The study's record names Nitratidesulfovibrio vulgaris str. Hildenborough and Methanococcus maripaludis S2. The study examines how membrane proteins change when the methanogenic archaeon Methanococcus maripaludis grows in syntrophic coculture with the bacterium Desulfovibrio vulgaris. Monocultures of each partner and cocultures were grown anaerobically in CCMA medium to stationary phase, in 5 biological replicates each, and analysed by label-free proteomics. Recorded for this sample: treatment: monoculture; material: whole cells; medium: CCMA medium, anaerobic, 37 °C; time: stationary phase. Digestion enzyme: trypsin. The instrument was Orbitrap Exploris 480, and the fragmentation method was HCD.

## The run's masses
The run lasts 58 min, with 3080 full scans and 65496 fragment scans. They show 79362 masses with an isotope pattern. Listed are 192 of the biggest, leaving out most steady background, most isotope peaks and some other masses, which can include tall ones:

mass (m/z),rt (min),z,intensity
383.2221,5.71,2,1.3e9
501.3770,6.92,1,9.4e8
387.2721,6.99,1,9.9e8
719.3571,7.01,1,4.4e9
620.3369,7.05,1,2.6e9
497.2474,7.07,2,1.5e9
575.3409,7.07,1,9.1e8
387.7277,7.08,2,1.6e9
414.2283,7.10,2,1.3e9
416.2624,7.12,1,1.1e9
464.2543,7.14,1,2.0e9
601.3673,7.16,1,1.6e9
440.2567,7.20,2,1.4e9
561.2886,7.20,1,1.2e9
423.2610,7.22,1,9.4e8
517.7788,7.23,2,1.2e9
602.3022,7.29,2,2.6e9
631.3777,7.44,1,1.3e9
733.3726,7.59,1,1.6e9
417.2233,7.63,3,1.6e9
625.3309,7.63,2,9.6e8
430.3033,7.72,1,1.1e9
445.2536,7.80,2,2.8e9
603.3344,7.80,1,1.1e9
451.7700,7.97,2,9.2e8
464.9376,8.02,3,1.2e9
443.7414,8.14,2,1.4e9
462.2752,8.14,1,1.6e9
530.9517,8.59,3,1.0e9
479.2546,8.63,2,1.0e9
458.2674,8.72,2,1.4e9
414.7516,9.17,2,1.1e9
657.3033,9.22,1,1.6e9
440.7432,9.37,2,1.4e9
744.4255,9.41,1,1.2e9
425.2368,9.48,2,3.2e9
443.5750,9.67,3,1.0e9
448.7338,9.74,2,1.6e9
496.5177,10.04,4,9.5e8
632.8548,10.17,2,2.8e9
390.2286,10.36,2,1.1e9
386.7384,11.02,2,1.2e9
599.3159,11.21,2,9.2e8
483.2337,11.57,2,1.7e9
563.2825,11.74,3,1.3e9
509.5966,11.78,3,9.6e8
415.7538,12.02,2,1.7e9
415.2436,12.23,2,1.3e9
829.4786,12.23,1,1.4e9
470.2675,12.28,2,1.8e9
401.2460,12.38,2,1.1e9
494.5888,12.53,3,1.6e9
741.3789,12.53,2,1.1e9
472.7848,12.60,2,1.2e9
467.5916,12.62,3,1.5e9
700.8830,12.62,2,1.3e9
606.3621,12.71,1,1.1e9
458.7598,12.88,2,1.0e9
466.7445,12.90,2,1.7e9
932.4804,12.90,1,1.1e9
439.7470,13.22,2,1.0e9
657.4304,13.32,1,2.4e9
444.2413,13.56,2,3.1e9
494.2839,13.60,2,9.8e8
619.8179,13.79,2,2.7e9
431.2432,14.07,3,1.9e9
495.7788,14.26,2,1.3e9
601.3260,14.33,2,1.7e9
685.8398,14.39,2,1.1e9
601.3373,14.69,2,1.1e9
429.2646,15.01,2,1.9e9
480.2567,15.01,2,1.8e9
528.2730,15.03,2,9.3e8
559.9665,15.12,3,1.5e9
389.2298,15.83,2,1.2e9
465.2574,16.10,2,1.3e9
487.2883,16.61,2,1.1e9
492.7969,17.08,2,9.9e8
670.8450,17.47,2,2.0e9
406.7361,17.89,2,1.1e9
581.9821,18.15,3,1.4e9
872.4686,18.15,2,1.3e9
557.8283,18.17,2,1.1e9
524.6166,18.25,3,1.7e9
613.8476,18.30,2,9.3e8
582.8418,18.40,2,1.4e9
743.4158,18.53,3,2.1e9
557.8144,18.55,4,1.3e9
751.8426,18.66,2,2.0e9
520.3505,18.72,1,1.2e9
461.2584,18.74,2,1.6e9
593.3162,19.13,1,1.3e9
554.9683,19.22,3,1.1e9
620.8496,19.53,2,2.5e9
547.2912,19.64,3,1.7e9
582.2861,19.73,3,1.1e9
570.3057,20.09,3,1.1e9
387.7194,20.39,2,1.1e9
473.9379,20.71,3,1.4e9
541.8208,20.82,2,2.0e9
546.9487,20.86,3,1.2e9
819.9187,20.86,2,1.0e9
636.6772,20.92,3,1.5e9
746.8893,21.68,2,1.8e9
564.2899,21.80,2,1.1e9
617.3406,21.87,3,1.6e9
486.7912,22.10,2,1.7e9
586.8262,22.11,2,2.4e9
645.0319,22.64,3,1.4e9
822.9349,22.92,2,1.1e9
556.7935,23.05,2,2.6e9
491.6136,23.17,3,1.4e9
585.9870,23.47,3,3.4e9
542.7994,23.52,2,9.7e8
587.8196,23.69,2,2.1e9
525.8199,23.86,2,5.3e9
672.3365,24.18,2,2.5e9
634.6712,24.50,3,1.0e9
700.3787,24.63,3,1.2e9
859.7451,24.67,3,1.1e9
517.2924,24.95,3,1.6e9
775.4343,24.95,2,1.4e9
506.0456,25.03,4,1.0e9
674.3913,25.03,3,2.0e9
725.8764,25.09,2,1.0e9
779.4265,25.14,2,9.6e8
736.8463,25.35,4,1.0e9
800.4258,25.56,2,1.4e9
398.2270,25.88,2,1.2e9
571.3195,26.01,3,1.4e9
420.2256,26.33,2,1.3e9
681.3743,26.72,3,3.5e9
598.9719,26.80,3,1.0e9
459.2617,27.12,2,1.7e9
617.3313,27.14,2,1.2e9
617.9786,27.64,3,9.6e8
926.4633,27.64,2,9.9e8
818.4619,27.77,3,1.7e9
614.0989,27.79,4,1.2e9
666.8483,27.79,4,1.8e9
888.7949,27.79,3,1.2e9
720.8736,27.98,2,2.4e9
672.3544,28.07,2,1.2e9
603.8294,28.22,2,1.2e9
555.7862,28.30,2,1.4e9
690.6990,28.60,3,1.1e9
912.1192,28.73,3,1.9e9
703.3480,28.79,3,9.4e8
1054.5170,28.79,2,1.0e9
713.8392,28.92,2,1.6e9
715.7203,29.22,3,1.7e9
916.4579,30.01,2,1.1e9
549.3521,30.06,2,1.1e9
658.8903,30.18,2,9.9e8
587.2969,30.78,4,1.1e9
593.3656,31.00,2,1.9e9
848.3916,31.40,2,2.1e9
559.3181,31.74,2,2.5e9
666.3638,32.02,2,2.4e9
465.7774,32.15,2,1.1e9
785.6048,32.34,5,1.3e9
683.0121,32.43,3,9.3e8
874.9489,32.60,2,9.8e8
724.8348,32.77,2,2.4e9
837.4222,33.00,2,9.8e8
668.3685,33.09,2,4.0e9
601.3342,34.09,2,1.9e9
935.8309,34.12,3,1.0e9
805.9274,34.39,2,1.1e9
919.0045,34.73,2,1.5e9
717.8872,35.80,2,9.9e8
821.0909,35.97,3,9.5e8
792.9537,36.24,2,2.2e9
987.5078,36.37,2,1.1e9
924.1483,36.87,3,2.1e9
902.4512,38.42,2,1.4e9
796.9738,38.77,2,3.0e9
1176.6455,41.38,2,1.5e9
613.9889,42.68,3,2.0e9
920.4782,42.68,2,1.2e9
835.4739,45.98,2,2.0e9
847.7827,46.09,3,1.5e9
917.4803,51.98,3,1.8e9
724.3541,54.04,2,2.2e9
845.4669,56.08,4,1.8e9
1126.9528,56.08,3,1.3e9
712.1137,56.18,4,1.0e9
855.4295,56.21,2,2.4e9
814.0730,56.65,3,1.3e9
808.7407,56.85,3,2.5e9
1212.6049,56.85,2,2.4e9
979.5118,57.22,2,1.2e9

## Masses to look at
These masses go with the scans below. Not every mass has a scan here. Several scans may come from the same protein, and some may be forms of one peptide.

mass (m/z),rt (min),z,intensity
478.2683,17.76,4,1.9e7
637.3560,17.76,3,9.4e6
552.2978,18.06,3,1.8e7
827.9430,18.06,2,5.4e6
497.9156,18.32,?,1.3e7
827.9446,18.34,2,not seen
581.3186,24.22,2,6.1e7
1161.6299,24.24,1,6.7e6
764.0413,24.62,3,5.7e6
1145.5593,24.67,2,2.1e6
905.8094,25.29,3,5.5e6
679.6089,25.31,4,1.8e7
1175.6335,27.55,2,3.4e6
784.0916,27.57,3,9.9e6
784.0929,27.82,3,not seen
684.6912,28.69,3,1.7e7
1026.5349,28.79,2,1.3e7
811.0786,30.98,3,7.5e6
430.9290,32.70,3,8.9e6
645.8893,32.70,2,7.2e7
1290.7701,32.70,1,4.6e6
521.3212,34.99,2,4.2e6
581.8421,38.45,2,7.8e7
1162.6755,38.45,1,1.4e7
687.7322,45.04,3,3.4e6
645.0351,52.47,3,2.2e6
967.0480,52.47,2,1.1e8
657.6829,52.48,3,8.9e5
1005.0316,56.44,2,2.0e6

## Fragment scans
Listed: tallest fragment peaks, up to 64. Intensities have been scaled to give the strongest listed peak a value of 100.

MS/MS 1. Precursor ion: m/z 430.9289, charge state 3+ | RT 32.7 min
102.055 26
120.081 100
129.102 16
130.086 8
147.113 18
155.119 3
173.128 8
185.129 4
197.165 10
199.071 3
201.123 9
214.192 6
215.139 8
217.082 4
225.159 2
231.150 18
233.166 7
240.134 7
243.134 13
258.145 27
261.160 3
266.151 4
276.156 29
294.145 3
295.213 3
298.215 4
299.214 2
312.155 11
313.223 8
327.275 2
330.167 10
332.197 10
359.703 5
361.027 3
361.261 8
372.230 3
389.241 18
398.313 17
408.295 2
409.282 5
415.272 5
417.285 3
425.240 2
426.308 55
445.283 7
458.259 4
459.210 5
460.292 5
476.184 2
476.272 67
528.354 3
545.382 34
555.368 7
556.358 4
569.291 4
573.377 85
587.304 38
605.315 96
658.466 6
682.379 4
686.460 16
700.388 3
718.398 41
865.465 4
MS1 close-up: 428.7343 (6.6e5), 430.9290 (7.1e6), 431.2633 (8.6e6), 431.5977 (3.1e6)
Call: KIALFLESLEK, 0.99
Source protein: Conserved hypothetical archaeal protein (MMP0312, Q6M0F9)
Identified fragments: 120.081 [immonium F], 605.315 [y5], 573.377 [b5], 476.272 [y4], 426.308 [b4], 718.398 [y6], 587.304 [y5-H2O], 545.382 [a5], 276.156 [y2], 258.145 [y2-H2O], 102.055 [immonium E], 147.113 [y1], 389.241 [y3], 398.313 [a4], 686.460 [b6], 129.102 [y1-H2O], 243.134 [int LE], 312.155 [int LES-H2O], 330.167 [int LES], 332.197 [int ALF], 201.123 [int SL], 215.139 [int LE-CO], 173.128 [int SL-CO], 130.086 [y1-NH3], 313.223 [b3], 555.368 [b5-H2O], 233.166 [int LF-CO], 445.283 [int IALF], 658.466 [a6], 214.192 [a2], 409.282 [b4-NH3], 459.210 [int ESLE], 359.703 [y6²⁺], 185.129 [int IA], 865.465 [y7], 298.215 [int IAL], 217.082 [int ES], 458.259 [y4-H2O], 199.071 [int ES-H2O], 700.388 [y6-H2O], 261.160 [int LF], 295.213 [b3-H2O], 408.295 [b4-H2O], 225.159 [b2-NH3]

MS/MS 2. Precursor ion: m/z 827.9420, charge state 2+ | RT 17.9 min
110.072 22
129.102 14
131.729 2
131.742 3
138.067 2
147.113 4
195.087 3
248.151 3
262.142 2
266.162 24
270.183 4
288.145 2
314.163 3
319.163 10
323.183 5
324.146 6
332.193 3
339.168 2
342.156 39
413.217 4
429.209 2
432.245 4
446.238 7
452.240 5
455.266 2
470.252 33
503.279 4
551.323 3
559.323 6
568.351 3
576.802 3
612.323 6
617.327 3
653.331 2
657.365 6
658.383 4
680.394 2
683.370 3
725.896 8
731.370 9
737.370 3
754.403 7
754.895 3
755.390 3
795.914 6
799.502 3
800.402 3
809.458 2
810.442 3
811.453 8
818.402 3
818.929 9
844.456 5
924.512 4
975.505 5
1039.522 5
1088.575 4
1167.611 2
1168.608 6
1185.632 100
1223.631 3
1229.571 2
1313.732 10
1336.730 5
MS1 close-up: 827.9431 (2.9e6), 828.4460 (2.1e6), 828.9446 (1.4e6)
Call: FGHKPLMINNAIGDK, 0.99
Source protein: Conserved hypothetical archaeal protein (MMP0312, Q6M0F9)
Identified fragments: 1185.632 [y11], 342.156 [b3], 470.252 [b4], 266.162 [int HK], 110.072 [immonium H], 129.102 [y1-H2O], 319.163 [y3], 1313.732 [y12], 818.929 [prec-H2O²⁺], 731.370 [y7], 725.896 [y13²⁺], 754.403 [y14²⁺], 657.365 [y12²⁺], 324.146 [b3-H2O], 1168.608 [y11-NH3], 612.323 [b11²⁺], 452.240 [b4-H2O], 975.505 [y9], 844.456 [y8], 323.183 [int GHK], 1336.730 [b12], 147.113 [y1], 432.245 [y4], 503.279 [y5], 1088.575 [y10], 924.512 [b8], 413.217 [int INNA], 1223.631 [b11], 195.087 [int GH], 576.802 [b10²⁺], 617.327 [y6], 314.163 [a3], 755.390 [b14²⁺ iso1], 754.895 [b14²⁺], 455.266 [int PLMI], 262.142 [y2], 1167.611 [y11-H2O], 680.394 [b6]

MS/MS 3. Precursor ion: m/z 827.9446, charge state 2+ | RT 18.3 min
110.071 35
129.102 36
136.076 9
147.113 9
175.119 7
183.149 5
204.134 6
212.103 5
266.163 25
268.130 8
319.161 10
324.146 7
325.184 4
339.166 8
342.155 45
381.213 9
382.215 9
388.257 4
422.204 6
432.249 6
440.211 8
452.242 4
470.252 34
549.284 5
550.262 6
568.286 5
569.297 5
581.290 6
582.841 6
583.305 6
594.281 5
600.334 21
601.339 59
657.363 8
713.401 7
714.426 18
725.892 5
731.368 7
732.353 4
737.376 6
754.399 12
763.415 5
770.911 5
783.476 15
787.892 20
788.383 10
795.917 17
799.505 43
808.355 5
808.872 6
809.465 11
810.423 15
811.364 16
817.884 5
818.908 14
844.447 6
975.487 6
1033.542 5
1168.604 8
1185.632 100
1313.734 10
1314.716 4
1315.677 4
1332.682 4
The same precursor as scan 2 and at about the same time. Recurring here: that scan's y7, y8, y9, y11, y12, y12²⁺, y13²⁺ and y14²⁺.
Call: FGHKPLMINNAIGDK, 0.99
Source protein: Conserved hypothetical archaeal protein (MMP0312, Q6M0F9)
Identified fragments: 1185.632 [y11], 342.155 [b3], 129.102 [y1-H2O], 110.071 [immonium H], 470.252 [b4], 754.399 [y14²⁺], 319.161 [y3], 1313.734 [y12], 147.113 [y1], 657.363 [y12²⁺], 1168.604 [y11-NH3], 324.146 [b3-H2O], 731.368 [y7], 975.487 [y9], 844.447 [y8], 432.249 [y4], 725.892 [y13²⁺], 568.286 [b10-NH3²⁺], 549.284 [b5-H2O], 452.242 [b4-H2O]

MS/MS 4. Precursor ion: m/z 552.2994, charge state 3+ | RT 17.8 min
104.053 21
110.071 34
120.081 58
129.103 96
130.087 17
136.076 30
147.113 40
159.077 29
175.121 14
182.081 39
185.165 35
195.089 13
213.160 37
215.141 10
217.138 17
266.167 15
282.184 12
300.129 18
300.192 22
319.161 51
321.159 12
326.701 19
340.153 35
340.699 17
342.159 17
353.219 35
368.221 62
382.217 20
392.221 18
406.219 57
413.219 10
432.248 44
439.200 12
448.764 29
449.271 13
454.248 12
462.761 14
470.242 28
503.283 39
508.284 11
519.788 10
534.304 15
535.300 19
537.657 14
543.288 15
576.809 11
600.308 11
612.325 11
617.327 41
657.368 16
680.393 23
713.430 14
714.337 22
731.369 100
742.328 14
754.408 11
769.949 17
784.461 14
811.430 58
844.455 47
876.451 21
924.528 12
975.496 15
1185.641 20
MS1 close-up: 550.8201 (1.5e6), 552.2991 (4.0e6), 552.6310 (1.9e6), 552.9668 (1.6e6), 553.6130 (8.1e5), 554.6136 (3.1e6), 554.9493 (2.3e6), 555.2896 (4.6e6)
Same neutral mass as scan 3, at another charge and at about the same time. The peaks in common include scan 3's y3, y4, y7, y8, y9, y11, y12²⁺ and y14²⁺.
Call: FGHKPLMINNAIGDK, 0.99
Source protein: Conserved hypothetical archaeal protein (MMP0312, Q6M0F9)
Identified fragments: 731.369 [y7], 129.103 [y1-H2O], 120.081 [immonium F], 811.430 [b7], 406.219 [b7²⁺], 319.161 [y3], 844.455 [y8], 432.248 [y4], 617.327 [y6], 147.113 [y1], 503.283 [y5], 110.071 [immonium H], 680.393 [b6], 714.337 [y7-NH3], 104.053 [immonium M], 1185.641 [y11], 300.129 [int NNA], 130.087 [y1-NH3], 340.699 [b6²⁺], 342.159 [b3], 657.368 [y12²⁺], 975.496 [y9], 462.761 [b8²⁺], 195.089 [int GH], 454.248 [b8-NH3²⁺], 576.809 [b10²⁺], 754.408 [y14²⁺], 600.308 [y6-NH3], 612.325 [b11²⁺], 413.219 [int INNA], 519.788 [b9²⁺]

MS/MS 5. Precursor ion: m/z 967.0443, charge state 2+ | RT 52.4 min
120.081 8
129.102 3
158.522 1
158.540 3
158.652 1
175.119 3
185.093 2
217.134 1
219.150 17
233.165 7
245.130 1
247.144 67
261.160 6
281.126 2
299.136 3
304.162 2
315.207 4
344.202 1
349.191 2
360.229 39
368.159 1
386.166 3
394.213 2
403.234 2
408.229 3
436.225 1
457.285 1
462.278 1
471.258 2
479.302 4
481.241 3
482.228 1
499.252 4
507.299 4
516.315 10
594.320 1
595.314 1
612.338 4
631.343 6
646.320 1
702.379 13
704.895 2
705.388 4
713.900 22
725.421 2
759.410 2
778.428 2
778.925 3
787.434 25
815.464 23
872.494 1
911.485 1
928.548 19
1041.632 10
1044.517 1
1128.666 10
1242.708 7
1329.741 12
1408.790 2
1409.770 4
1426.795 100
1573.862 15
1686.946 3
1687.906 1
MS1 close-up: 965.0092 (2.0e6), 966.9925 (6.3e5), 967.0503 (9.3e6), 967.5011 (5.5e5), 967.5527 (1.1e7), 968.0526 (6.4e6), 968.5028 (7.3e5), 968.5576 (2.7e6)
Call: VFIFPSNSLILADLVER, 0.99
Source protein: Conserved hypothetical archaeal protein (MMP0312, Q6M0F9)
Identified fragments: 1426.795 [y13], 247.144 [b2], 360.229 [b3], 787.434 [y14²⁺], 815.464 [y7], 713.900 [y13²⁺], 928.548 [y8], 219.150 [a2], 1573.862 [y14], 702.379 [y6], 1329.741 [y12], 1128.666 [y10], 516.315 [y4], 1041.632 [y9], 120.081 [immonium F], 233.165 [int FI-CO], 1242.708 [y11], 631.343 [y5], 261.160 [int FI], 499.252 [int PSNSL], 612.338 [int PSNSLI], 705.388 [y13-NH3²⁺], 479.302 [a4], 507.299 [b4], 1409.770 [y13-NH3], 1686.946 [y15], 175.119 [y1], 778.925 [y14-NH3²⁺], 386.166 [int PSNS], 299.136 [int PSN], 408.229 [int FIF], 1408.790 [y13-H2O], 403.234 [y3], 704.895 [y13-H2O²⁺], 304.162 [y2], 778.428 [y14-H2O²⁺], 281.126 [int PSN-H2O], 185.093 [int PS], 217.134 [int FP-CO], 245.130 [int FP]

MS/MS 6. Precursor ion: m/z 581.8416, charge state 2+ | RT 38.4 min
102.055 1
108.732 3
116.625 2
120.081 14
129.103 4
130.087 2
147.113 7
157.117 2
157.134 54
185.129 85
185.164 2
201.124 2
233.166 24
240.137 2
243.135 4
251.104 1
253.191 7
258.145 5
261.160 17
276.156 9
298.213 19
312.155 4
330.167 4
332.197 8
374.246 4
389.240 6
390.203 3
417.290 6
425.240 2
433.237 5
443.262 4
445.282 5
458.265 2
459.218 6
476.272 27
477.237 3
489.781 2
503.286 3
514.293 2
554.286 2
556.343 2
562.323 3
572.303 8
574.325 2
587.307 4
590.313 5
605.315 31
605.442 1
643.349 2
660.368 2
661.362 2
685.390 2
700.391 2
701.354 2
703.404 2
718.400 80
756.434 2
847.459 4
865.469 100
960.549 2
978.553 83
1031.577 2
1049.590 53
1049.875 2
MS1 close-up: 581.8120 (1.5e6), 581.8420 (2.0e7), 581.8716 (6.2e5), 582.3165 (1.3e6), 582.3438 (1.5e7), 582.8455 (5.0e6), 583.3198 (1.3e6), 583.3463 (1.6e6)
Compared with scan 1, the neutral mass is about 128.10 Da lighter. Recurring here: scan 1's y1, y2, y3, y4, y5, y6 and y7. Shifted by that mass: scan 1's b3 to 185.129 (b2 here), b4 to 298.213 (b3 here), b5 to 445.282 (b4 here).
Call: IALFLESLEK, 0.99
Source protein: Conserved hypothetical archaeal protein (MMP0312, Q6M0F9)
Identified fragments: 865.469 [y7], 185.129 [b2], 978.553 [y8], 718.400 [y6], 157.134 [a2], 1049.590 [y9], 605.315 [y5], 476.272 [y4], 233.166 [int LF-CO], 298.213 [b3], 261.160 [int LF], 120.081 [immonium F], 276.156 [y2], 332.197 [int ALF], 147.113 [y1], 389.240 [y3], 417.290 [a4], 258.145 [y2-H2O], 433.237 [y7²⁺], 445.282 [b4], 312.155 [int LES-H2O], 129.103 [y1-H2O], 330.167 [int LES], 374.246 [int LFL], 587.307 [y5-H2O], 847.459 [y7-H2O], 243.135 [int LE], 390.203 [int FLE], 477.237 [int FLES], 503.286 [int LFLE], 489.781 [y8²⁺], 130.087 [y1-NH3], 1031.577 [y9-H2O], 458.265 [y4-H2O], 700.391 [y6-H2O], 960.549 [y8-H2O], 756.434 [b7-H2O], 201.124 [int SL], 102.055 [immonium E]

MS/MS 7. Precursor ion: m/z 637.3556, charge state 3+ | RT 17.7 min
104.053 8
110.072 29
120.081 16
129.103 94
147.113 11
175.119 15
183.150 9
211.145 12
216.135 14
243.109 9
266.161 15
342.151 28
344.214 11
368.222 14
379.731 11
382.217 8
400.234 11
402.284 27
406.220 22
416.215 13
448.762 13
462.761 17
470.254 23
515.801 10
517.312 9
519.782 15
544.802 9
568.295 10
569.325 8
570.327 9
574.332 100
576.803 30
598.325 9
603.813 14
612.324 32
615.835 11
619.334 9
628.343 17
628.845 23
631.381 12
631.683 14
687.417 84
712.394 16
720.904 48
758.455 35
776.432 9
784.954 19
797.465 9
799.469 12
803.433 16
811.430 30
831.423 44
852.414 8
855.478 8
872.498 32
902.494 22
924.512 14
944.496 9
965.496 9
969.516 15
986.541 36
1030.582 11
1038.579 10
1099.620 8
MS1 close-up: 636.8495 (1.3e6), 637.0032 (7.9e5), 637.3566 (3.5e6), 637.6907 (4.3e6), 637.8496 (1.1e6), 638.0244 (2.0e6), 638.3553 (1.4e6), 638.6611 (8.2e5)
Relative to scan 4, the neutral mass is about 255.17 Da heavier. Recurring here: that scan's b7, b7²⁺, b8²⁺, b9²⁺, b10²⁺ and b11²⁺. Shifted by that mass: that scan's y1 to 402.284 (y3 here), y3 to 574.332 (y5 here), y4 to 687.417 (y6 here), y5 to 758.455 (y7 here), y6 to 872.498 (y8 here).
Call: FGHKPLMINNAIGDKVR, 0.99
Source protein: Conserved hypothetical archaeal protein (MMP0312, Q6M0F9)
Identified fragments: 574.332 [y5], 687.417 [y6], 720.904 [y13²⁺], 986.541 [y9], 758.455 [y7], 612.324 [b11²⁺], 872.498 [y8], 576.803 [b10²⁺], 811.430 [b7], 110.072 [immonium H], 402.284 [y3], 470.254 [b4], 406.220 [b7²⁺], 784.954 [y14²⁺], 462.761 [b8²⁺], 120.081 [immonium F], 712.394 [y13-NH3²⁺], 969.516 [y9-NH3], 266.161 [int HK], 519.782 [b9²⁺], 175.119 [y1], 924.512 [b8], 631.683 [prec-NH3³⁺], 603.813 [b11-NH3²⁺], 211.145 [int PL], 615.835 [y11²⁺], 344.214 [y6²⁺], 379.731 [y7²⁺], 568.295 [b10-NH3²⁺], 183.150 [int PL-CO], 776.432 [y14-NH3²⁺], 517.312 [y4], 569.325 [y15³⁺], 104.053 [immonium M], 1099.620 [y10], 855.478 [y8-NH3]

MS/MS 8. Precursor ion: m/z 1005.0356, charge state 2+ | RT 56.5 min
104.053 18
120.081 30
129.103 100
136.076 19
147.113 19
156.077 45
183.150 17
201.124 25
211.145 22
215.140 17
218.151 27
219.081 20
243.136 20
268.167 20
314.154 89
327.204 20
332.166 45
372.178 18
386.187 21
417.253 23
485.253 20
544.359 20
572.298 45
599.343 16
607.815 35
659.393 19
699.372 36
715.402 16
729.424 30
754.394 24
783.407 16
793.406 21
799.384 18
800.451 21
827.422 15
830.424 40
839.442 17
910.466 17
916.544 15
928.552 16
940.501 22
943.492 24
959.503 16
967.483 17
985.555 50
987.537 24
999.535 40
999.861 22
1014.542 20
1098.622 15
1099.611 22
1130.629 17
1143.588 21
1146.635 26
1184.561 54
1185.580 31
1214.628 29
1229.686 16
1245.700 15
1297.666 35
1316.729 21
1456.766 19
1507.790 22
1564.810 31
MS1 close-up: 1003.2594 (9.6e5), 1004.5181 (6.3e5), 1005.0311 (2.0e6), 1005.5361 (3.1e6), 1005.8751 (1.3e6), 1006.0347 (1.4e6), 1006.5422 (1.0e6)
Call: MSLIGPLIDEAEAAIVMVH, 0.99
Source protein: Conserved hypothetical archaeal protein (MMP0312, Q6M0F9)
Identified fragments: 314.154 [b3-H2O], 1184.561 [y11], 156.077 [y1], 332.166 [b3], 1297.666 [y12], 1564.810 [y15], 754.394 [y14²⁺], 940.501 [b9], 1507.790 [y14], 386.187 [y3], 485.253 [y4], 219.081 [b2], 268.167 [int IGP], 104.053 [immonium M], 839.442 [y16²⁺]

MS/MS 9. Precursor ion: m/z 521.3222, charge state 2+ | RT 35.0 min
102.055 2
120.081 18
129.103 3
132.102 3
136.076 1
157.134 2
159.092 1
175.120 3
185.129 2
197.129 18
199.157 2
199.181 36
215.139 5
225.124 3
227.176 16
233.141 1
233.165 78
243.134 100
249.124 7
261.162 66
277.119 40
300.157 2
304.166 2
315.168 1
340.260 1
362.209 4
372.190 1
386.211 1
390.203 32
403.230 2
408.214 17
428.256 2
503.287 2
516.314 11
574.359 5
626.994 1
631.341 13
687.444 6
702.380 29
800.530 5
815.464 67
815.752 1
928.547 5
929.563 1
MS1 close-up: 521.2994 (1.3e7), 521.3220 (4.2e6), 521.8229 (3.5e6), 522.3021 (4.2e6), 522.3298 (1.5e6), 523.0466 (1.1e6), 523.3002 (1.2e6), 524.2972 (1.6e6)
Relative to scan 5, this peptide measures about 891.44 Da lighter. Recurring here: scan 5's y1, y2, y3, y4, y5, y6, y7 and y8.
Call: LILADLVER, 0.99
Source protein: Conserved hypothetical archaeal protein (MMP0312, Q6M0F9)
Identified fragments: 815.464 [y7], 199.181 [a2], 702.380 [y6], 227.176 [b2], 631.341 [y5], 516.314 [y4], 928.547 [y8], 175.120 [y1], 300.157 [int LAD], 403.230 [y3], 102.055 [immonium E], 304.166 [y2], 340.260 [b3]

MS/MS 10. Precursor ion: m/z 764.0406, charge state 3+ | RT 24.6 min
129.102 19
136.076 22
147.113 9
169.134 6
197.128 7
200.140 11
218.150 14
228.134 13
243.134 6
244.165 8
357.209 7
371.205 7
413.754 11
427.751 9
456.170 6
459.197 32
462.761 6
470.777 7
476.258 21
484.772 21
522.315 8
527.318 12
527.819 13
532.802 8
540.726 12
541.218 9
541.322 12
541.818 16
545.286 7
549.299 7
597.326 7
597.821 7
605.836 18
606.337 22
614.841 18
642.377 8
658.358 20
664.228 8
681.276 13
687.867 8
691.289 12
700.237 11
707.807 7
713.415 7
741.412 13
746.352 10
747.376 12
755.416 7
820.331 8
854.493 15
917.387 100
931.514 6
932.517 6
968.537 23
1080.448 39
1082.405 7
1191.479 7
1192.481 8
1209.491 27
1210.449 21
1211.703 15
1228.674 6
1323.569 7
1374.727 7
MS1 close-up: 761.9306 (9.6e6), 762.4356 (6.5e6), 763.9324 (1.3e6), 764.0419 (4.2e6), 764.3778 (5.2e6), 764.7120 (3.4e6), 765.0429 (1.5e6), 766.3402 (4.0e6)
Call: RKEMPVLNIEYPENDEDAK, 0.99
Source protein: Conserved hypothetical archaeal protein (MMP0312, Q6M0F9)
Identified fragments: 917.387 [y8], 1080.448 [y9], 459.197 [y8²⁺], 1209.491 [y10], 968.537 [b8], 136.076 [immonium Y], 606.337 [b10²⁺ iso1], 476.258 [b8-NH3²⁺], 484.772 [b8²⁺], 129.102 [y1-H2O], 605.836 [b10²⁺], 854.493 [b7], 218.150 [y2], 228.134 [int LN], 741.412 [b6], 691.289 [y6], 540.726 [y9²⁺], 200.140 [y2-H2O], 147.113 [y1], 427.751 [b7²⁺], 820.331 [y7], 532.802 [b9-NH3²⁺], 1192.481 [y10-H2O iso1], 371.205 [b6²⁺], 197.128 [int PV], 545.286 [b4], 597.326 [b10-NH3²⁺], 1191.479 [y10-H2O], 713.415 [a6], 169.134 [int PV-CO], 243.134 [int IE], 456.170 [int PEND]

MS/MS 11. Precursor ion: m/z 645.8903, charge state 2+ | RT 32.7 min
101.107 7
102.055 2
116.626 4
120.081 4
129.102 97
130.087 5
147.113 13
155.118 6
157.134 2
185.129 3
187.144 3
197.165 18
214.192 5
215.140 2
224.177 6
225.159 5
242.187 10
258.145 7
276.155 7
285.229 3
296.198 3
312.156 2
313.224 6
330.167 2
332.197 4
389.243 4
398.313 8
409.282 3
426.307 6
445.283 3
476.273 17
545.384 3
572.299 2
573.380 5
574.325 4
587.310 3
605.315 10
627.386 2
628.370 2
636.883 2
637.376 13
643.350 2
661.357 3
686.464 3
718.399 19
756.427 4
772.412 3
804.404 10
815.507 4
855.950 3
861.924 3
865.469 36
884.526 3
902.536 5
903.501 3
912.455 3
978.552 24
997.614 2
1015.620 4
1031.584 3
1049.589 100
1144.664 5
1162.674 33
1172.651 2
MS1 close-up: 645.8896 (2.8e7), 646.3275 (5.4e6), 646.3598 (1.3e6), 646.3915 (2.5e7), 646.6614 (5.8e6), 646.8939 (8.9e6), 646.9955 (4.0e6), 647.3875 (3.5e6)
The same neutral mass as scan 1, at another charge and at about the same time. Recurring here: scan 1's b6, y1, y2, y3, y4, y5, y6 and y7.
Call: KIALFLESLEK, 0.99
Source protein: Conserved hypothetical archaeal protein (MMP0312, Q6M0F9)
Identified fragments: 1049.589 [y9], 129.102 [y1-H2O], 865.469 [y7], 1162.674 [y10], 978.552 [y8], 718.399 [y6], 476.273 [y4], 637.376 [prec-NH3²⁺], 147.113 [y1], 605.315 [y5], 242.187 [b2], 398.313 [a4], 101.107 [a1], 276.155 [y2], 258.145 [y2-H2O], 426.307 [b4], 313.224 [b3], 224.177 [b2-H2O], 1144.664 [b10], 902.536 [b8], 225.159 [b2-NH3], 214.192 [a2], 573.380 [b5], 130.087 [y1-NH3], 389.243 [y3], 815.507 [b7], 120.081 [immonium F], 1015.620 [b9], 332.197 [int ALF], 296.198 [b3-NH3], 285.229 [a3], 545.384 [a5], 686.464 [b6], 1031.584 [y9-H2O], 445.283 [int IALF], 884.526 [b8-H2O], 185.129 [int IA], 587.310 [y5-H2O], 409.282 [b4-NH3], 102.055 [immonium E], 997.614 [b9-H2O], 157.134 [int IA-CO], 330.167 [int LES], 636.883 [prec-H2O²⁺], 312.156 [int LES-H2O]

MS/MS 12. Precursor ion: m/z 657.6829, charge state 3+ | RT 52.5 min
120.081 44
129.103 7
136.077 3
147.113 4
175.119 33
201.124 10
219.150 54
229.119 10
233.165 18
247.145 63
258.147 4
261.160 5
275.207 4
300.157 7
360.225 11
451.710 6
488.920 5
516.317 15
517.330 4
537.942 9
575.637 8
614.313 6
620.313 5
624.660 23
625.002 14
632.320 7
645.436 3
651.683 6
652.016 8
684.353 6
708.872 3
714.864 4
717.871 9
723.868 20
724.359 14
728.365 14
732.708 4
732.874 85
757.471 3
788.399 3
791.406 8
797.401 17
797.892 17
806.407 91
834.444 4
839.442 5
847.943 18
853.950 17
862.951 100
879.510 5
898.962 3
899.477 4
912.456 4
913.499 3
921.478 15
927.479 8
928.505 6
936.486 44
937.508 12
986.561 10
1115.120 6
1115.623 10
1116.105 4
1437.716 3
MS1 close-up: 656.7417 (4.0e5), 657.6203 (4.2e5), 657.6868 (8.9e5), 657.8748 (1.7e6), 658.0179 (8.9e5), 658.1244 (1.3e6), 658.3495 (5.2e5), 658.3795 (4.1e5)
Call: VFIFPSNSLILADLVER with a calcium ion in place of two protons (+37.947 Da) (unlocalised), 0.40
Source protein: Conserved hypothetical archaeal protein (MMP0312, Q6M0F9), if the peptide is right
Identified fragments: 862.951 [y15²⁺], 806.407 [y14²⁺], 732.874 [y13²⁺], 247.145 [b2], 219.150 [a2], 936.486 [y16²⁺], 120.081 [immonium F], 175.119 [y1], 624.660 [y16³⁺], 723.868 [y13-H2O²⁺], 233.165 [int FI-CO], 797.401 [y14-H2O²⁺], 797.892 [y14-NH3²⁺], 853.950 [y15-H2O²⁺], 516.317 [y4], 724.359 [y13-NH3²⁺], 360.225 [b3], 201.124 [int SL], 229.119 [int VE], 537.942 [y14³⁺], 652.016 [prec-H2O³⁺ iso1], 927.479 [y16-H2O²⁺], 575.637 [y15³⁺], 632.320 [y11-NH3²⁺], 684.353 [y12²⁺], 651.683 [prec-H2O³⁺], 261.160 [int FI], 788.399 [b7-NH3], 1437.716 [b13-H2O]

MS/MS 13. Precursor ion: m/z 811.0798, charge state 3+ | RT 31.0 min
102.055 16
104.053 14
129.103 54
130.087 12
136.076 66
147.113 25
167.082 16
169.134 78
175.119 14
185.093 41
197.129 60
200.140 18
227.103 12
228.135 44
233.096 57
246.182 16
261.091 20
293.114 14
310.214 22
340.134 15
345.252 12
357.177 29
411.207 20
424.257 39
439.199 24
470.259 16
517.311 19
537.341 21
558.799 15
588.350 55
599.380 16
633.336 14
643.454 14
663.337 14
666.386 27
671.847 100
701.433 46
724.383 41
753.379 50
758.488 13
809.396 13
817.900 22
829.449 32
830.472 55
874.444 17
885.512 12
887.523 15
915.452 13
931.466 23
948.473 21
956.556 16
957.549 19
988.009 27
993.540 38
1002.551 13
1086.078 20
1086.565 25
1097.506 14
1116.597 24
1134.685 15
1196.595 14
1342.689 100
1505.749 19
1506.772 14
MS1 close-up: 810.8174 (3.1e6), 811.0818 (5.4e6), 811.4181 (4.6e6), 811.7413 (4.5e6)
Call: EMPVLNIEYPENDEDAKVVVK, 0.99
Source protein: Conserved hypothetical archaeal protein (MMP0312, Q6M0F9)
Identified fragments: 1342.689 [y12], 671.847 [y12²⁺], 169.134 [int PV-CO], 136.076 [immonium Y], 197.129 [int PV], 233.096 [a2], 129.103 [y1-H2O], 753.379 [y13²⁺], 228.135 [int LN], 724.383 [y19³⁺], 424.257 [int PVLN], 357.177 [int NIE], 666.386 [int PVLNIE], 988.009 [y17²⁺], 147.113 [y1], 1116.597 [y10], 439.199 [b4-H2O], 931.466 [y16²⁺], 310.214 [int PVL], 817.900 [y14²⁺], 537.341 [int PVLNI], 261.091 [b2], 1086.078 [y19²⁺], 1505.749 [y13], 200.140 [int AK], 874.444 [y15²⁺], 470.259 [int LNIE], 102.055 [a1], 246.182 [y2], 887.523 [y8], 558.799 [y10²⁺], 340.134 [b3-H2O], 104.053 [immonium M], 293.114 [int EY], 663.337 [y12-NH3²⁺], 643.454 [y6], 1002.551 [y9], 809.396 [y14-NH3²⁺], 130.087 [y1-NH3], 345.252 [y3], 227.103 [int PE]

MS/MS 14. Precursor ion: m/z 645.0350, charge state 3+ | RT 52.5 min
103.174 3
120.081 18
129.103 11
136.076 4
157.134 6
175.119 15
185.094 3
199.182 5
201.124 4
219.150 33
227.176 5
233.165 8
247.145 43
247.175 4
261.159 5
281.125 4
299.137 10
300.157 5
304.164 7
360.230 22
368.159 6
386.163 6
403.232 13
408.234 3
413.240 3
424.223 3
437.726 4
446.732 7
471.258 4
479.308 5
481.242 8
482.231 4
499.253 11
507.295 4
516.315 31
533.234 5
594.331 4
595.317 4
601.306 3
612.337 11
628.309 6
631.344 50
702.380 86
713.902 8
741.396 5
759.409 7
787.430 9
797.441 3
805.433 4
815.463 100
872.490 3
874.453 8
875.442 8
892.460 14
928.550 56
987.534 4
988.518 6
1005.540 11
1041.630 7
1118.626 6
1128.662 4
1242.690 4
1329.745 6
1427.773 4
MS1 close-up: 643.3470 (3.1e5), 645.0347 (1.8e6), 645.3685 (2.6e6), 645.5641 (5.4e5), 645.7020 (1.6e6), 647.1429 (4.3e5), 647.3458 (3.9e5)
Same neutral mass as scan 5, in a different charge state and at about the same time. The peaks in common include that scan's y7, y8, y9, y10, y11, y12, y13²⁺ and y14²⁺.
Call: VFIFPSNSLILADLVER, 0.99
Source protein: Conserved hypothetical archaeal protein (MMP0312, Q6M0F9)
Identified fragments: 815.463 [y7], 702.380 [y6], 928.550 [y8], 631.344 [y5], 247.145 [b2], 219.150 [a2], 516.315 [y4], 360.230 [b3], 120.081 [immonium F], 175.119 [y1], 892.460 [b8], 403.232 [y3], 1005.540 [b9], 612.337 [int PSNSLI], 499.253 [int PSNSL], 299.137 [int PSN], 787.430 [y14²⁺], 874.453 [b8-H2O], 233.165 [int FI-CO], 713.902 [y13²⁺], 875.442 [b8-NH3], 304.164 [y2], 1041.630 [y9], 988.518 [b9-NH3], 1118.626 [b10], 1329.745 [y12], 300.157 [int LAD], 199.182 [int LI-CO], 261.159 [int FI], 227.176 [int LI], 507.295 [b4], 281.125 [int PSN-H2O], 987.534 [b9-H2O], 1128.662 [y10], 201.124 [int SL], 805.433 [b7], 1242.690 [y11], 408.234 [y7²⁺], 185.094 [int PS], 413.240 [int ILAD], 797.441 [y7-H2O]

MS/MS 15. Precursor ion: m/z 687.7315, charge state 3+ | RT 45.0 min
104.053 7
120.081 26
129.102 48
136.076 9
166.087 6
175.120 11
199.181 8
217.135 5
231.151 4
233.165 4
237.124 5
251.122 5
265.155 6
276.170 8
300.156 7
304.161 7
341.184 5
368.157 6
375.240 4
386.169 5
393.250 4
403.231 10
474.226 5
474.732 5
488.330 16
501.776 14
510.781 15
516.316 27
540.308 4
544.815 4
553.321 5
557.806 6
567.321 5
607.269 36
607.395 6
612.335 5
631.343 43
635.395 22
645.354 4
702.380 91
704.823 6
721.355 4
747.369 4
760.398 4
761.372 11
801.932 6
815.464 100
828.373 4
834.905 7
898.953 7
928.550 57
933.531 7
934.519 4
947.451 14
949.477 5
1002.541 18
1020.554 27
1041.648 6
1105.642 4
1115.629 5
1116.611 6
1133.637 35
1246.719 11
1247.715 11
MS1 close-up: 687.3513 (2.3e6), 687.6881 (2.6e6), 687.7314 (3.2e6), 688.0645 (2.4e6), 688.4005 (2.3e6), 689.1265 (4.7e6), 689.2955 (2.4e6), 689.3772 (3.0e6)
Compared with scan 14, this peptide measures about 128.09 Da heavier. Recurring here: that scan's y1, y2, y3, y4, y5, y6, y7 and y8. Shifted by that mass: that scan's b2 to 375.240 (b3 here), b4 to 635.395 (b5 here), b7 to 933.531 (b8 here), b8 to 1020.554 (b9 here), b9 to 1133.637 (b10 here).
Call: KVFIFPSNSLILADLVER, 0.99
Source protein: Conserved hypothetical archaeal protein (MMP0312, Q6M0F9)
Identified fragments: 815.464 [y7], 702.380 [y6], 928.550 [y8], 631.343 [y5], 1133.637 [b10], 1020.554 [b9], 516.316 [y4], 120.081 [immonium F], 635.395 [b5], 1002.541 [b9-H2O], 510.781 [b9²⁺], 501.776 [b9-H2O²⁺], 1247.715 [b11 iso1], 1246.719 [b11], 175.120 [y1], 403.231 [y3], 933.531 [b8], 300.156 [int LAD], 304.161 [y2], 1116.611 [b10-NH3], 607.395 [a5], 1115.629 [b10-H2O], 567.321 [b10²⁺], 612.335 [int PSNSLI], 386.169 [int PSNS], 375.240 [b3], 1105.642 [a10]

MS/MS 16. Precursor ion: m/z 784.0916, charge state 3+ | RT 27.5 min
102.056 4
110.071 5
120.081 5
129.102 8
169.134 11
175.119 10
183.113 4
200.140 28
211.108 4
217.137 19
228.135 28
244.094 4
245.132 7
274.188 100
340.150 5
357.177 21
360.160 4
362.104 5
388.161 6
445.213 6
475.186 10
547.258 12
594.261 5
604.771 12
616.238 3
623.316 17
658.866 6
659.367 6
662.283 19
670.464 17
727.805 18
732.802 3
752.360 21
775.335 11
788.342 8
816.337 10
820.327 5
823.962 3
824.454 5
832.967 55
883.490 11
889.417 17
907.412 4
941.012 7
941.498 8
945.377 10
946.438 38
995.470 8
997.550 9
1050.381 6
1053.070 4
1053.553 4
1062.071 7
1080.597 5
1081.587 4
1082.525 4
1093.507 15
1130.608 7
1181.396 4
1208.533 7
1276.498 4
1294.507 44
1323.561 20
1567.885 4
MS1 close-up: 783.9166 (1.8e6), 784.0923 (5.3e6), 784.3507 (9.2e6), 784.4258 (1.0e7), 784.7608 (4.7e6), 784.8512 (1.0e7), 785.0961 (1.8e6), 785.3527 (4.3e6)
Call: NLEIDTPPLNITDEDPKKGLK, 0.90
Source protein: Conserved hypothetical archaeal protein (MMP0312, Q6M0F9)
Identified fragments: 832.967 [y15²⁺], 228.135 [b2], 200.140 [a2], 357.177 [b3], 670.464 [y6], 883.490 [y16²⁺], 997.550 [y18²⁺], 129.102 [y1-H2O], 1130.608 [y10], 1062.071 [y19²⁺], 941.012 [y17²⁺], 824.454 [y15-NH3²⁺], 340.150 [b3-NH3], 211.108 [b2-NH3], 1053.553 [y19-NH3²⁺], 1053.070 [y19-H2O²⁺], 102.056 [immonium E], 1567.885 [y14], 823.962 [y15-H2O²⁺]
Probably co-isolated: LMDDFGHESFDVR [z=2] - 175.119 [y1], 245.132 [b2], 274.188 [y2], 360.160 [b3], 475.186 [b4], 623.316 [y5], 752.360 [y6], 816.337 [b7], 889.417 [y7], 945.377 [b8], 946.438 [y8], 1093.507 [y9], 1208.533 [y10], 1294.507 [b11], 1323.561 [y11]

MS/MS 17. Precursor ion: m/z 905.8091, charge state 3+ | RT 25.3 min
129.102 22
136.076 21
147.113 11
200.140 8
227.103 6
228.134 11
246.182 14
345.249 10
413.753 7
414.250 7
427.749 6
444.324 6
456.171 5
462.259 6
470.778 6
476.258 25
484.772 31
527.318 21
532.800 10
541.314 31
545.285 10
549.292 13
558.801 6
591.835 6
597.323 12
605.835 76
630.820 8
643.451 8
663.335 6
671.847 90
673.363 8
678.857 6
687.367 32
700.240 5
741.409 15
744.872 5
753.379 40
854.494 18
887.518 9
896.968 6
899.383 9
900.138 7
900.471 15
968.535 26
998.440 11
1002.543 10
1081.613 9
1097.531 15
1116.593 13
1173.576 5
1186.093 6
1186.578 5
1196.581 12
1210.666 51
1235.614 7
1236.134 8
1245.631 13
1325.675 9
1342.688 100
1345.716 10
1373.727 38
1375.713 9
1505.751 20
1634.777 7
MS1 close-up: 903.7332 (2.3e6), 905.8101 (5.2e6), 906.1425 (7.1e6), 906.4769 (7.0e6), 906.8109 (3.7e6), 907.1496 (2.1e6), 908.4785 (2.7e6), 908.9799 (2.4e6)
Against scan 13, the neutral mass is about 284.19 Da heavier. The peaks in common include that scan's y8, y9, y10, y10²⁺, y12, y12²⁺, y13 and y13²⁺. Shifted by that mass: scan 13's b2 to 545.285 (b4 here).
Call: RKEMPVLNIEYPENDEDAKVVVK, 0.99
Source protein: Conserved hypothetical archaeal protein (MMP0312, Q6M0F9)
Identified fragments: 1342.688 [y12], 671.847 [y12²⁺], 605.835 [b10²⁺], 1210.666 [b10], 753.379 [y13²⁺], 1373.727 [b11], 687.367 [b11²⁺], 484.772 [b8²⁺], 541.314 [b9²⁺], 968.535 [b8], 476.258 [b8-NH3²⁺], 129.102 [y1-H2O], 136.076 [immonium Y], 1505.751 [y13], 854.494 [b7], 900.471 [prec-NH3³⁺ iso1], 741.409 [b6], 246.182 [y2], 1245.631 [y11], 1116.593 [y10], 597.323 [b10-NH3²⁺], 228.134 [int LN], 147.113 [y1], 345.249 [y3], 545.285 [b4], 532.800 [b9-NH3²⁺], 1002.543 [y9], 1081.613 [b9], 1325.675 [y12-NH3], 887.518 [y8], 643.451 [y6], 200.140 [int AK], 1235.614 [b21²⁺], 900.138 [prec-NH3³⁺], 1634.777 [y14], 414.250 [b3], 678.857 [b11-NH3²⁺], 558.801 [y10²⁺], 663.335 [y12-NH3²⁺], 444.324 [y4], 1186.093 [b20²⁺], 427.749 [b7²⁺], 227.103 [int PE], 456.171 [int PEND], 700.240 [int PENDED], 744.872 [y13-NH3²⁺]

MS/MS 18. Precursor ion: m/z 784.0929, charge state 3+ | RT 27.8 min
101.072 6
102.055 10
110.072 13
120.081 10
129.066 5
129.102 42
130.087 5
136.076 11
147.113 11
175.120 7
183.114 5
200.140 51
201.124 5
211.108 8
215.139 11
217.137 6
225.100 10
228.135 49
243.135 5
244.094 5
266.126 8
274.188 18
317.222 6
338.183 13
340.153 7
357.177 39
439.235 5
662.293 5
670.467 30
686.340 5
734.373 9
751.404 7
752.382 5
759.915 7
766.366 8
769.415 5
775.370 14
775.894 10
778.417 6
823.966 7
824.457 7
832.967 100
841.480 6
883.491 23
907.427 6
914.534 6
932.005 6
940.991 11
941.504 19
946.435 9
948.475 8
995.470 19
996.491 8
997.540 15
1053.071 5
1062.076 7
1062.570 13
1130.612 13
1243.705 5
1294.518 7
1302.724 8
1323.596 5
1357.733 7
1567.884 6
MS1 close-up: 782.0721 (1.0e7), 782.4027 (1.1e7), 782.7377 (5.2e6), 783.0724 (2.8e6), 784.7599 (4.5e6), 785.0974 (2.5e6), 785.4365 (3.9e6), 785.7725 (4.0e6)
The same precursor as scan 16 and at about the same time. Shared peaks include that scan's y6, y10, y14, y15²⁺, y16²⁺, y17²⁺, y18²⁺ and y19²⁺.
Call: NLEIDTPPLNITDEDPKKGLK, 0.99
Source protein: Conserved hypothetical archaeal protein (MMP0312, Q6M0F9)
Identified fragments: 832.967 [y15²⁺], 200.140 [a2], 228.135 [b2], 129.102 [y1-H2O], 357.177 [b3], 670.467 [y6], 883.491 [y16²⁺], 997.540 [y18²⁺], 1130.612 [y10], 1062.570 [y19²⁺ iso1], 940.991 [y17²⁺], 147.113 [y1], 215.139 [int IT], 102.055 [immonium E], 211.108 [b2-NH3], 766.366 [b7-NH3], 340.153 [b3-NH3], 824.457 [y15-NH3²⁺], 1357.733 [y12], 823.966 [y15-H2O²⁺], 1062.076 [y19²⁺], 932.005 [y17-H2O²⁺], 1567.884 [y14], 914.534 [y8], 778.417 [prec-NH3³⁺], 317.222 [y3], 1053.071 [y19-H2O²⁺], 243.135 [int LE], 686.340 [b6], 1243.705 [y11], 130.087 [y1-NH3]

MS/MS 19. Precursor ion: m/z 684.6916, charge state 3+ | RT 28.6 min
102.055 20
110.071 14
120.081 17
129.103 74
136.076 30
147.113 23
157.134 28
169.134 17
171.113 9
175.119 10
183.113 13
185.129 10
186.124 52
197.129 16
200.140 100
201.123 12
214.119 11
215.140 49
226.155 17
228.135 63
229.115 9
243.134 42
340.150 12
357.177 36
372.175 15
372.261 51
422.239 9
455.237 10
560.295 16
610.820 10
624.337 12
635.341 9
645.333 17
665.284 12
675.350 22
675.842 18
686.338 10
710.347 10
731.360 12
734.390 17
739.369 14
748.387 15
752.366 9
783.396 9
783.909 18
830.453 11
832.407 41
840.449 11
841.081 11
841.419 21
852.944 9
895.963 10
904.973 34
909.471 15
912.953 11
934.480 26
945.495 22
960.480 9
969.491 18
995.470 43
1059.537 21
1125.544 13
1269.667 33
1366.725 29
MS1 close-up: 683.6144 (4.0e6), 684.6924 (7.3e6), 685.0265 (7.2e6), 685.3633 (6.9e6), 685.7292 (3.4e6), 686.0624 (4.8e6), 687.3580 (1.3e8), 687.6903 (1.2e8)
Against scan 16, this peptide measures about 298.20 Da lighter. Shared peaks include scan 16's b2 and b3. Moved by the same mass, divided by the ion's charge: scan 16's y6 to 372.261 (y3 here), y10 to 832.407 (y7 here), y14 to 1269.667 (y11 here), y16²⁺ to 734.390 (y13²⁺ here).
Call: NLEIDTPPLNITDEDPKK, 0.99
Source protein: Conserved hypothetical archaeal protein (MMP0312, Q6M0F9)
Identified fragments: 200.140 [a2], 129.103 [y1-H2O], 228.135 [b2], 372.261 [y3], 832.407 [y7], 357.177 [b3], 1269.667 [y11], 1366.725 [y12], 147.113 [y1], 675.350 [y12-NH3²⁺], 945.495 [y8], 1059.537 [y9], 102.055 [immonium E], 734.390 [y13²⁺], 340.150 [b3-NH3], 731.360 [y6], 686.338 [b6], 422.239 [int PPLN], 783.396 [b7], 635.341 [y11²⁺]

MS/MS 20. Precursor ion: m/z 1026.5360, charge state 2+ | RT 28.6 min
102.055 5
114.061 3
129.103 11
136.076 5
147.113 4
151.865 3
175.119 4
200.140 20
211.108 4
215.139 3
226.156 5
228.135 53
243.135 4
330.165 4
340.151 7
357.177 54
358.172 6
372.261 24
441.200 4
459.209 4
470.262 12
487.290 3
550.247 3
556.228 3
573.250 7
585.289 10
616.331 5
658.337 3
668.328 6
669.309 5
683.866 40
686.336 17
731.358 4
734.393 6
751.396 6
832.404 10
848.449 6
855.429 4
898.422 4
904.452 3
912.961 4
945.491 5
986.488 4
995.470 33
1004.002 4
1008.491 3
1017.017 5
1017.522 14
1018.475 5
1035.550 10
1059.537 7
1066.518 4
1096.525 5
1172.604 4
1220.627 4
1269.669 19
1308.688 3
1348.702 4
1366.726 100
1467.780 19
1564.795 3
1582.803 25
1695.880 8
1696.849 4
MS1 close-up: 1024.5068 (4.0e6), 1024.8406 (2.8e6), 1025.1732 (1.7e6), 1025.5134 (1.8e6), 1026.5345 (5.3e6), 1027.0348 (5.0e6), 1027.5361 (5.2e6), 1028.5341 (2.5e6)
The same neutral mass as scan 19, at another charge and at about the same time. Recurring here: that scan's y3, y6, y7, y8, y9, y11, y12 and y13²⁺.
Call: NLEIDTPPLNITDEDPKK, 0.99
Source protein: Conserved hypothetical archaeal protein (MMP0312, Q6M0F9)
Identified fragments: 1366.726 [y12], 357.177 [b3], 228.135 [b2], 683.866 [y12²⁺], 1582.803 [y14], 372.261 [y3], 200.140 [a2], 1269.669 [y11], 1467.780 [y13], 686.336 [b6], 1017.522 [prec-H2O²⁺], 470.262 [b4], 129.103 [y1-H2O], 585.289 [b5], 832.404 [y7], 1695.880 [y15], 1059.537 [y9], 340.151 [b3-NH3], 848.449 [y15²⁺], 734.393 [y13²⁺], 668.328 [b6-H2O], 226.156 [int PK], 616.331 [y5], 102.055 [immonium E], 669.309 [b6-NH3], 945.491 [y8], 330.165 [int IDT], 1348.702 [y12-H2O], 211.108 [b2-NH3], 912.961 [y16²⁺], 731.358 [y6], 147.113 [y1], 243.135 [int LE], 459.209 [int EIDT], 487.290 [y4], 1564.795 [y14-H2O], 215.139 [int IT], 904.452 [y16-NH3²⁺]

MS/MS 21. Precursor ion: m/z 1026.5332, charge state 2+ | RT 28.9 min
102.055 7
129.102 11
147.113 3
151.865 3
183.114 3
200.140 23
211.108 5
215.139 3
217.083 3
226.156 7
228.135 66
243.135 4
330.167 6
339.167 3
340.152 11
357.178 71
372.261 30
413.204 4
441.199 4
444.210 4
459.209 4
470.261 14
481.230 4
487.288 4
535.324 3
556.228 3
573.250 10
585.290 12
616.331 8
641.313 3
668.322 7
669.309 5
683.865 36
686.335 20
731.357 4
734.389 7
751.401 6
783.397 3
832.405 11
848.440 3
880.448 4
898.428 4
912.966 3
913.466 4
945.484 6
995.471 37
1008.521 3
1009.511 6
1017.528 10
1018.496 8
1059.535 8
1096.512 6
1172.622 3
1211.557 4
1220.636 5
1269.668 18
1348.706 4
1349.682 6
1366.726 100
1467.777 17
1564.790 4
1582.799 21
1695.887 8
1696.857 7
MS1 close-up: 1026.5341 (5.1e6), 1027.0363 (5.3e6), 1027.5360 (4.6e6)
The same neutral mass as scan 19, in a different charge state and at about the same time. Shared peaks include scan 19's y3, y6, y7, y8, y9, y11, y12 and y13²⁺.
Call: NLEIDTPPLNITDEDPKK, 0.99
Source protein: Conserved hypothetical archaeal protein (MMP0312, Q6M0F9)
Identified fragments: 1366.726 [y12], 357.178 [b3], 228.135 [b2], 683.865 [y12²⁺], 372.261 [y3], 200.140 [a2], 1582.799 [y14], 686.335 [b6], 1269.668 [y11], 1467.777 [y13], 470.261 [b4], 585.290 [b5], 340.152 [b3-NH3], 832.405 [y7], 129.102 [y1-H2O], 1017.528 [prec-H2O²⁺], 1059.535 [y9], 1695.887 [y15], 616.331 [y5], 226.156 [int PK], 668.322 [b6-H2O], 734.389 [y13²⁺], 102.055 [immonium E], 945.484 [y8], 330.167 [int IDT], 669.309 [b6-NH3], 211.108 [b2-NH3], 913.466 [y16²⁺ iso1], 1564.790 [y14-H2O], 1348.706 [y12-H2O], 731.357 [y6], 459.209 [int EIDT], 880.448 [b8], 243.135 [int LE], 444.210 [int NITD], 487.288 [y4], 535.324 [int PPLNI], 783.397 [b7], 912.966 [y16²⁺], 848.440 [y15²⁺], 217.083 [int DT], 1172.622 [y10], 147.113 [y1], 215.139 [int IT], 339.167 [b3-H2O]

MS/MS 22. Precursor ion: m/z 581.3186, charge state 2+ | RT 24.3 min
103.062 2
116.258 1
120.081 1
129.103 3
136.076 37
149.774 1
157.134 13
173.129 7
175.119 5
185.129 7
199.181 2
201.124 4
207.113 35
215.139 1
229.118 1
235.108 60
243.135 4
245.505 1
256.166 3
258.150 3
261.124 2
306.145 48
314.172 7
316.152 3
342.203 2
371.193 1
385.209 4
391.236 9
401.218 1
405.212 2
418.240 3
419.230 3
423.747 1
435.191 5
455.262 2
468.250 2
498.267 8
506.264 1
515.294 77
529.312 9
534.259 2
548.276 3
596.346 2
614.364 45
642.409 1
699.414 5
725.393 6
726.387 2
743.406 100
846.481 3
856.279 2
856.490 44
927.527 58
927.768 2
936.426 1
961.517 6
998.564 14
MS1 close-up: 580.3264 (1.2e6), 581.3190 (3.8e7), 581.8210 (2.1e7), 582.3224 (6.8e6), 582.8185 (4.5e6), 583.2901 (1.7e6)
Call: YAAIEVPSGVR, 0.99
Source protein: Conserved hypothetical archaeal protein (MMP0312, Q6M0F9)
Identified fragments: 743.406 [y7], 515.294 [y5], 235.108 [b2], 927.527 [y9], 306.145 [b3], 614.364 [y6], 856.490 [y8], 136.076 [immonium Y], 207.113 [a2], 998.564 [y10], 157.134 [int AI-CO], 391.236 [a4], 498.267 [y5-NH3], 185.129 [int AI], 314.172 [int AIE], 725.393 [y7-H2O], 175.119 [y1], 243.135 [int IE], 385.209 [int AAIE], 419.230 [b4], 548.276 [b5], 418.240 [y4], 258.150 [y5²⁺], 256.166 [int AAI], 455.262 [y9-H2O²⁺], 342.203 [int IEV], 726.387 [b7-H2O], 229.118 [int EV], 215.139 [int IE-CO], 401.218 [b4-H2O]
Probably co-isolated: SLDFGIPERK [z=2] - 201.124 [b2], 316.152 [b3], 529.312 [y4], 699.414 [y6], 846.481 [y7], 961.517 [y8]

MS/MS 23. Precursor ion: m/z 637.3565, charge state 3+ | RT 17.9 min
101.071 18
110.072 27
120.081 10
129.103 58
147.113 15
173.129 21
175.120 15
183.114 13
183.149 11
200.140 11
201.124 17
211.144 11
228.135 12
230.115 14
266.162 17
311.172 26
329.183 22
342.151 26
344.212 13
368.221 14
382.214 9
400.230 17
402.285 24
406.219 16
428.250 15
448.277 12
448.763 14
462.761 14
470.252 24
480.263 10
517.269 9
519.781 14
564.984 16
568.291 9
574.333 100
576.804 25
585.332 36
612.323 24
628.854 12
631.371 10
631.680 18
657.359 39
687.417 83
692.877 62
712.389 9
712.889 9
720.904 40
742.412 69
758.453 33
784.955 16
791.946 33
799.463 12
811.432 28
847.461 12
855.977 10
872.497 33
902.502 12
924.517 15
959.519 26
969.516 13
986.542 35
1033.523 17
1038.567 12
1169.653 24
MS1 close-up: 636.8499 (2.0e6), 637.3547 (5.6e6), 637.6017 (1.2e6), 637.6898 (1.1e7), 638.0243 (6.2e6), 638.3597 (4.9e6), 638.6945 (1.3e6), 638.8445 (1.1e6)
Same precursor as scan 7 and at about the same time. The peaks in common include scan 7's y5, y6, y6²⁺, y7, y8, y9, y13²⁺ and y14²⁺.
Call: FGHKPLMINNAIGDKVR, 0.99
Source protein: Conserved hypothetical archaeal protein (MMP0312, Q6M0F9)
Identified fragments: 574.333 [y5], 687.417 [y6], 720.904 [y13²⁺], 986.542 [y9], 758.453 [y7], 872.497 [y8], 811.432 [b7], 110.072 [immonium H], 576.804 [b10²⁺], 612.323 [b11²⁺], 470.252 [b4], 402.285 [y3], 631.680 [prec-NH3³⁺], 266.162 [int HK], 406.219 [b7²⁺], 784.955 [y14²⁺], 924.517 [b8], 175.120 [y1], 462.761 [b8²⁺], 519.781 [b9²⁺], 344.212 [y6²⁺], 969.516 [y9-NH3], 228.135 [int IN], 1038.567 [b9], 183.149 [int PL-CO], 211.144 [int PL], 200.140 [int IN-CO], 120.081 [immonium F], 568.291 [b10-NH3²⁺], 712.889 [y13-NH3²⁺ iso1], 712.389 [y13-NH3²⁺]

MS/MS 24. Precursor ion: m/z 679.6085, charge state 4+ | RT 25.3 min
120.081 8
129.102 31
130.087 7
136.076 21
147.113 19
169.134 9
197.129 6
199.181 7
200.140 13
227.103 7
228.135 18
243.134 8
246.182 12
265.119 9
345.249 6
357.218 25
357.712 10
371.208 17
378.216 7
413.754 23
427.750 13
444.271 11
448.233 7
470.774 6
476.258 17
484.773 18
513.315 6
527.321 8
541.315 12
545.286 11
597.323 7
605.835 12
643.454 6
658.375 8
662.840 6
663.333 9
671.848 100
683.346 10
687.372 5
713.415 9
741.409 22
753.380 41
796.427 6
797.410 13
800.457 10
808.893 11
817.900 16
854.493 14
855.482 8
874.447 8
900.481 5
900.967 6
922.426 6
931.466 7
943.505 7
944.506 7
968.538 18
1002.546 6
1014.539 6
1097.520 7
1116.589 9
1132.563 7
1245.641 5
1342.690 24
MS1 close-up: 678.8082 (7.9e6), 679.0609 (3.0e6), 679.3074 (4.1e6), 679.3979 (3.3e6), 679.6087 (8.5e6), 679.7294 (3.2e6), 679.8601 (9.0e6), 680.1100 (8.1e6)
Same neutral mass as scan 17, in a different charge state and at about the same time. Recurring here: that scan's y3, y6, y9, y10, y11, y12, y12²⁺ and y13²⁺.
Call: RKEMPVLNIEYPENDEDAKVVVK, 0.99
Source protein: Conserved hypothetical archaeal protein (MMP0312, Q6M0F9)
Identified fragments: 671.848 [y12²⁺], 753.380 [y13²⁺], 129.102 [y1-H2O], 1342.690 [y12], 741.409 [b6], 136.076 [immonium Y], 147.113 [y1], 484.773 [b8²⁺], 228.135 [int LN], 968.538 [b8], 371.208 [b6²⁺], 476.258 [b8-NH3²⁺], 817.900 [y14²⁺], 854.493 [b7], 200.140 [int AK], 427.750 [b7²⁺], 541.315 [b9²⁺], 246.182 [y2], 605.835 [b10²⁺], 808.893 [y14-H2O²⁺], 545.286 [b4], 1116.589 [y10], 169.134 [int PV-CO], 713.415 [a6], 663.333 [y12-NH3²⁺], 874.447 [y15²⁺], 243.134 [int IE], 227.103 [int PE], 448.233 [y12³⁺], 931.466 [y16²⁺], 130.087 [y1-NH3], 597.323 [b10-NH3²⁺], 197.129 [int PV], 1002.546 [y9], 345.249 [y3], 662.840 [y12-H2O²⁺], 643.454 [y6], 1245.641 [y11], 687.372 [b11²⁺]

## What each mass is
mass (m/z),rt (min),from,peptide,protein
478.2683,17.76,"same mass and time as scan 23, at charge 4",FGHKPLMINNAIGDKVR,Conserved hypothetical archaeal protein (Q6M0F9)
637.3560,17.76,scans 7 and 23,FGHKPLMINNAIGDKVR,Conserved hypothetical archaeal protein (Q6M0F9)
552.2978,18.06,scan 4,FGHKPLMINNAIGDK,Conserved hypothetical archaeal protein (Q6M0F9)
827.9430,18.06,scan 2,FGHKPLMINNAIGDK,Conserved hypothetical archaeal protein (Q6M0F9)
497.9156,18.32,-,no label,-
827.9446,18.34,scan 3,FGHKPLMINNAIGDK,Conserved hypothetical archaeal protein (Q6M0F9)
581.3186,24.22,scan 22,YAAIEVPSGVR,Conserved hypothetical archaeal protein (Q6M0F9)
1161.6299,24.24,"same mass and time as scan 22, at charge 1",YAAIEVPSGVR,Conserved hypothetical archaeal protein (Q6M0F9)
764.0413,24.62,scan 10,RKEMPVLNIEYPENDEDAK,Conserved hypothetical archaeal protein (Q6M0F9)
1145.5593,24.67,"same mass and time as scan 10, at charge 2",RKEMPVLNIEYPENDEDAK,Conserved hypothetical archaeal protein (Q6M0F9)
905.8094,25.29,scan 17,RKEMPVLNIEYPENDEDAKVVVK,Conserved hypothetical archaeal protein (Q6M0F9)
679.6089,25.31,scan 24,RKEMPVLNIEYPENDEDAKVVVK,Conserved hypothetical archaeal protein (Q6M0F9)
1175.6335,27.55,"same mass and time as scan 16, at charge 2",NLEIDTPPLNITDEDPKKGLK,Conserved hypothetical archaeal protein (Q6M0F9)
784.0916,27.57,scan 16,NLEIDTPPLNITDEDPKKGLK,Conserved hypothetical archaeal protein (Q6M0F9)
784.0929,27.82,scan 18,NLEIDTPPLNITDEDPKKGLK,Conserved hypothetical archaeal protein (Q6M0F9)
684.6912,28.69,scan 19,NLEIDTPPLNITDEDPKK,Conserved hypothetical archaeal protein (Q6M0F9)
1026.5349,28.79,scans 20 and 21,NLEIDTPPLNITDEDPKK,Conserved hypothetical archaeal protein (Q6M0F9)
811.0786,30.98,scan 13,EMPVLNIEYPENDEDAKVVVK,Conserved hypothetical archaeal protein (Q6M0F9)
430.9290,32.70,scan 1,KIALFLESLEK,Conserved hypothetical archaeal protein (Q6M0F9)
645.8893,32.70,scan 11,KIALFLESLEK,Conserved hypothetical archaeal protein (Q6M0F9)
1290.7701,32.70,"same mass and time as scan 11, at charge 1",KIALFLESLEK,Conserved hypothetical archaeal protein (Q6M0F9)
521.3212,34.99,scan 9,LILADLVER,Conserved hypothetical archaeal protein (Q6M0F9)
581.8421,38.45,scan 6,IALFLESLEK,Conserved hypothetical archaeal protein (Q6M0F9)
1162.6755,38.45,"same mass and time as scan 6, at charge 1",IALFLESLEK,Conserved hypothetical archaeal protein (Q6M0F9)
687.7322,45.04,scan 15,KVFIFPSNSLILADLVER,Conserved hypothetical archaeal protein (Q6M0F9)
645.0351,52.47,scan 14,VFIFPSNSLILADLVER,Conserved hypothetical archaeal protein (Q6M0F9)
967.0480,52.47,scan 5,VFIFPSNSLILADLVER,Conserved hypothetical archaeal protein (Q6M0F9)
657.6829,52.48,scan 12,"VFIFPSNSLILADLVER plus a calcium ion in place of two protons (+37.947 Da), site not determined (only a guess)","Conserved hypothetical archaeal protein (Q6M0F9), if the peptide is right"
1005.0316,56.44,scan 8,MSLIGPLIDEAEAAIVMVH,Conserved hypothetical archaeal protein (Q6M0F9)

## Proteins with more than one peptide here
- Scans 1, 2, 3, 4, 5, 6, 7, 8, 9, 10, 11, 13, 14, 15, 16, 17, 18, 19, 20, 21, 22, 23 and 24: 14 peptides of Conserved hypothetical archaeal protein (MMP0312, Q6M0F9). These scans cover residues 3-69, 72-90 and 113-146 of its 146 residues. Scan 12 may belong here too.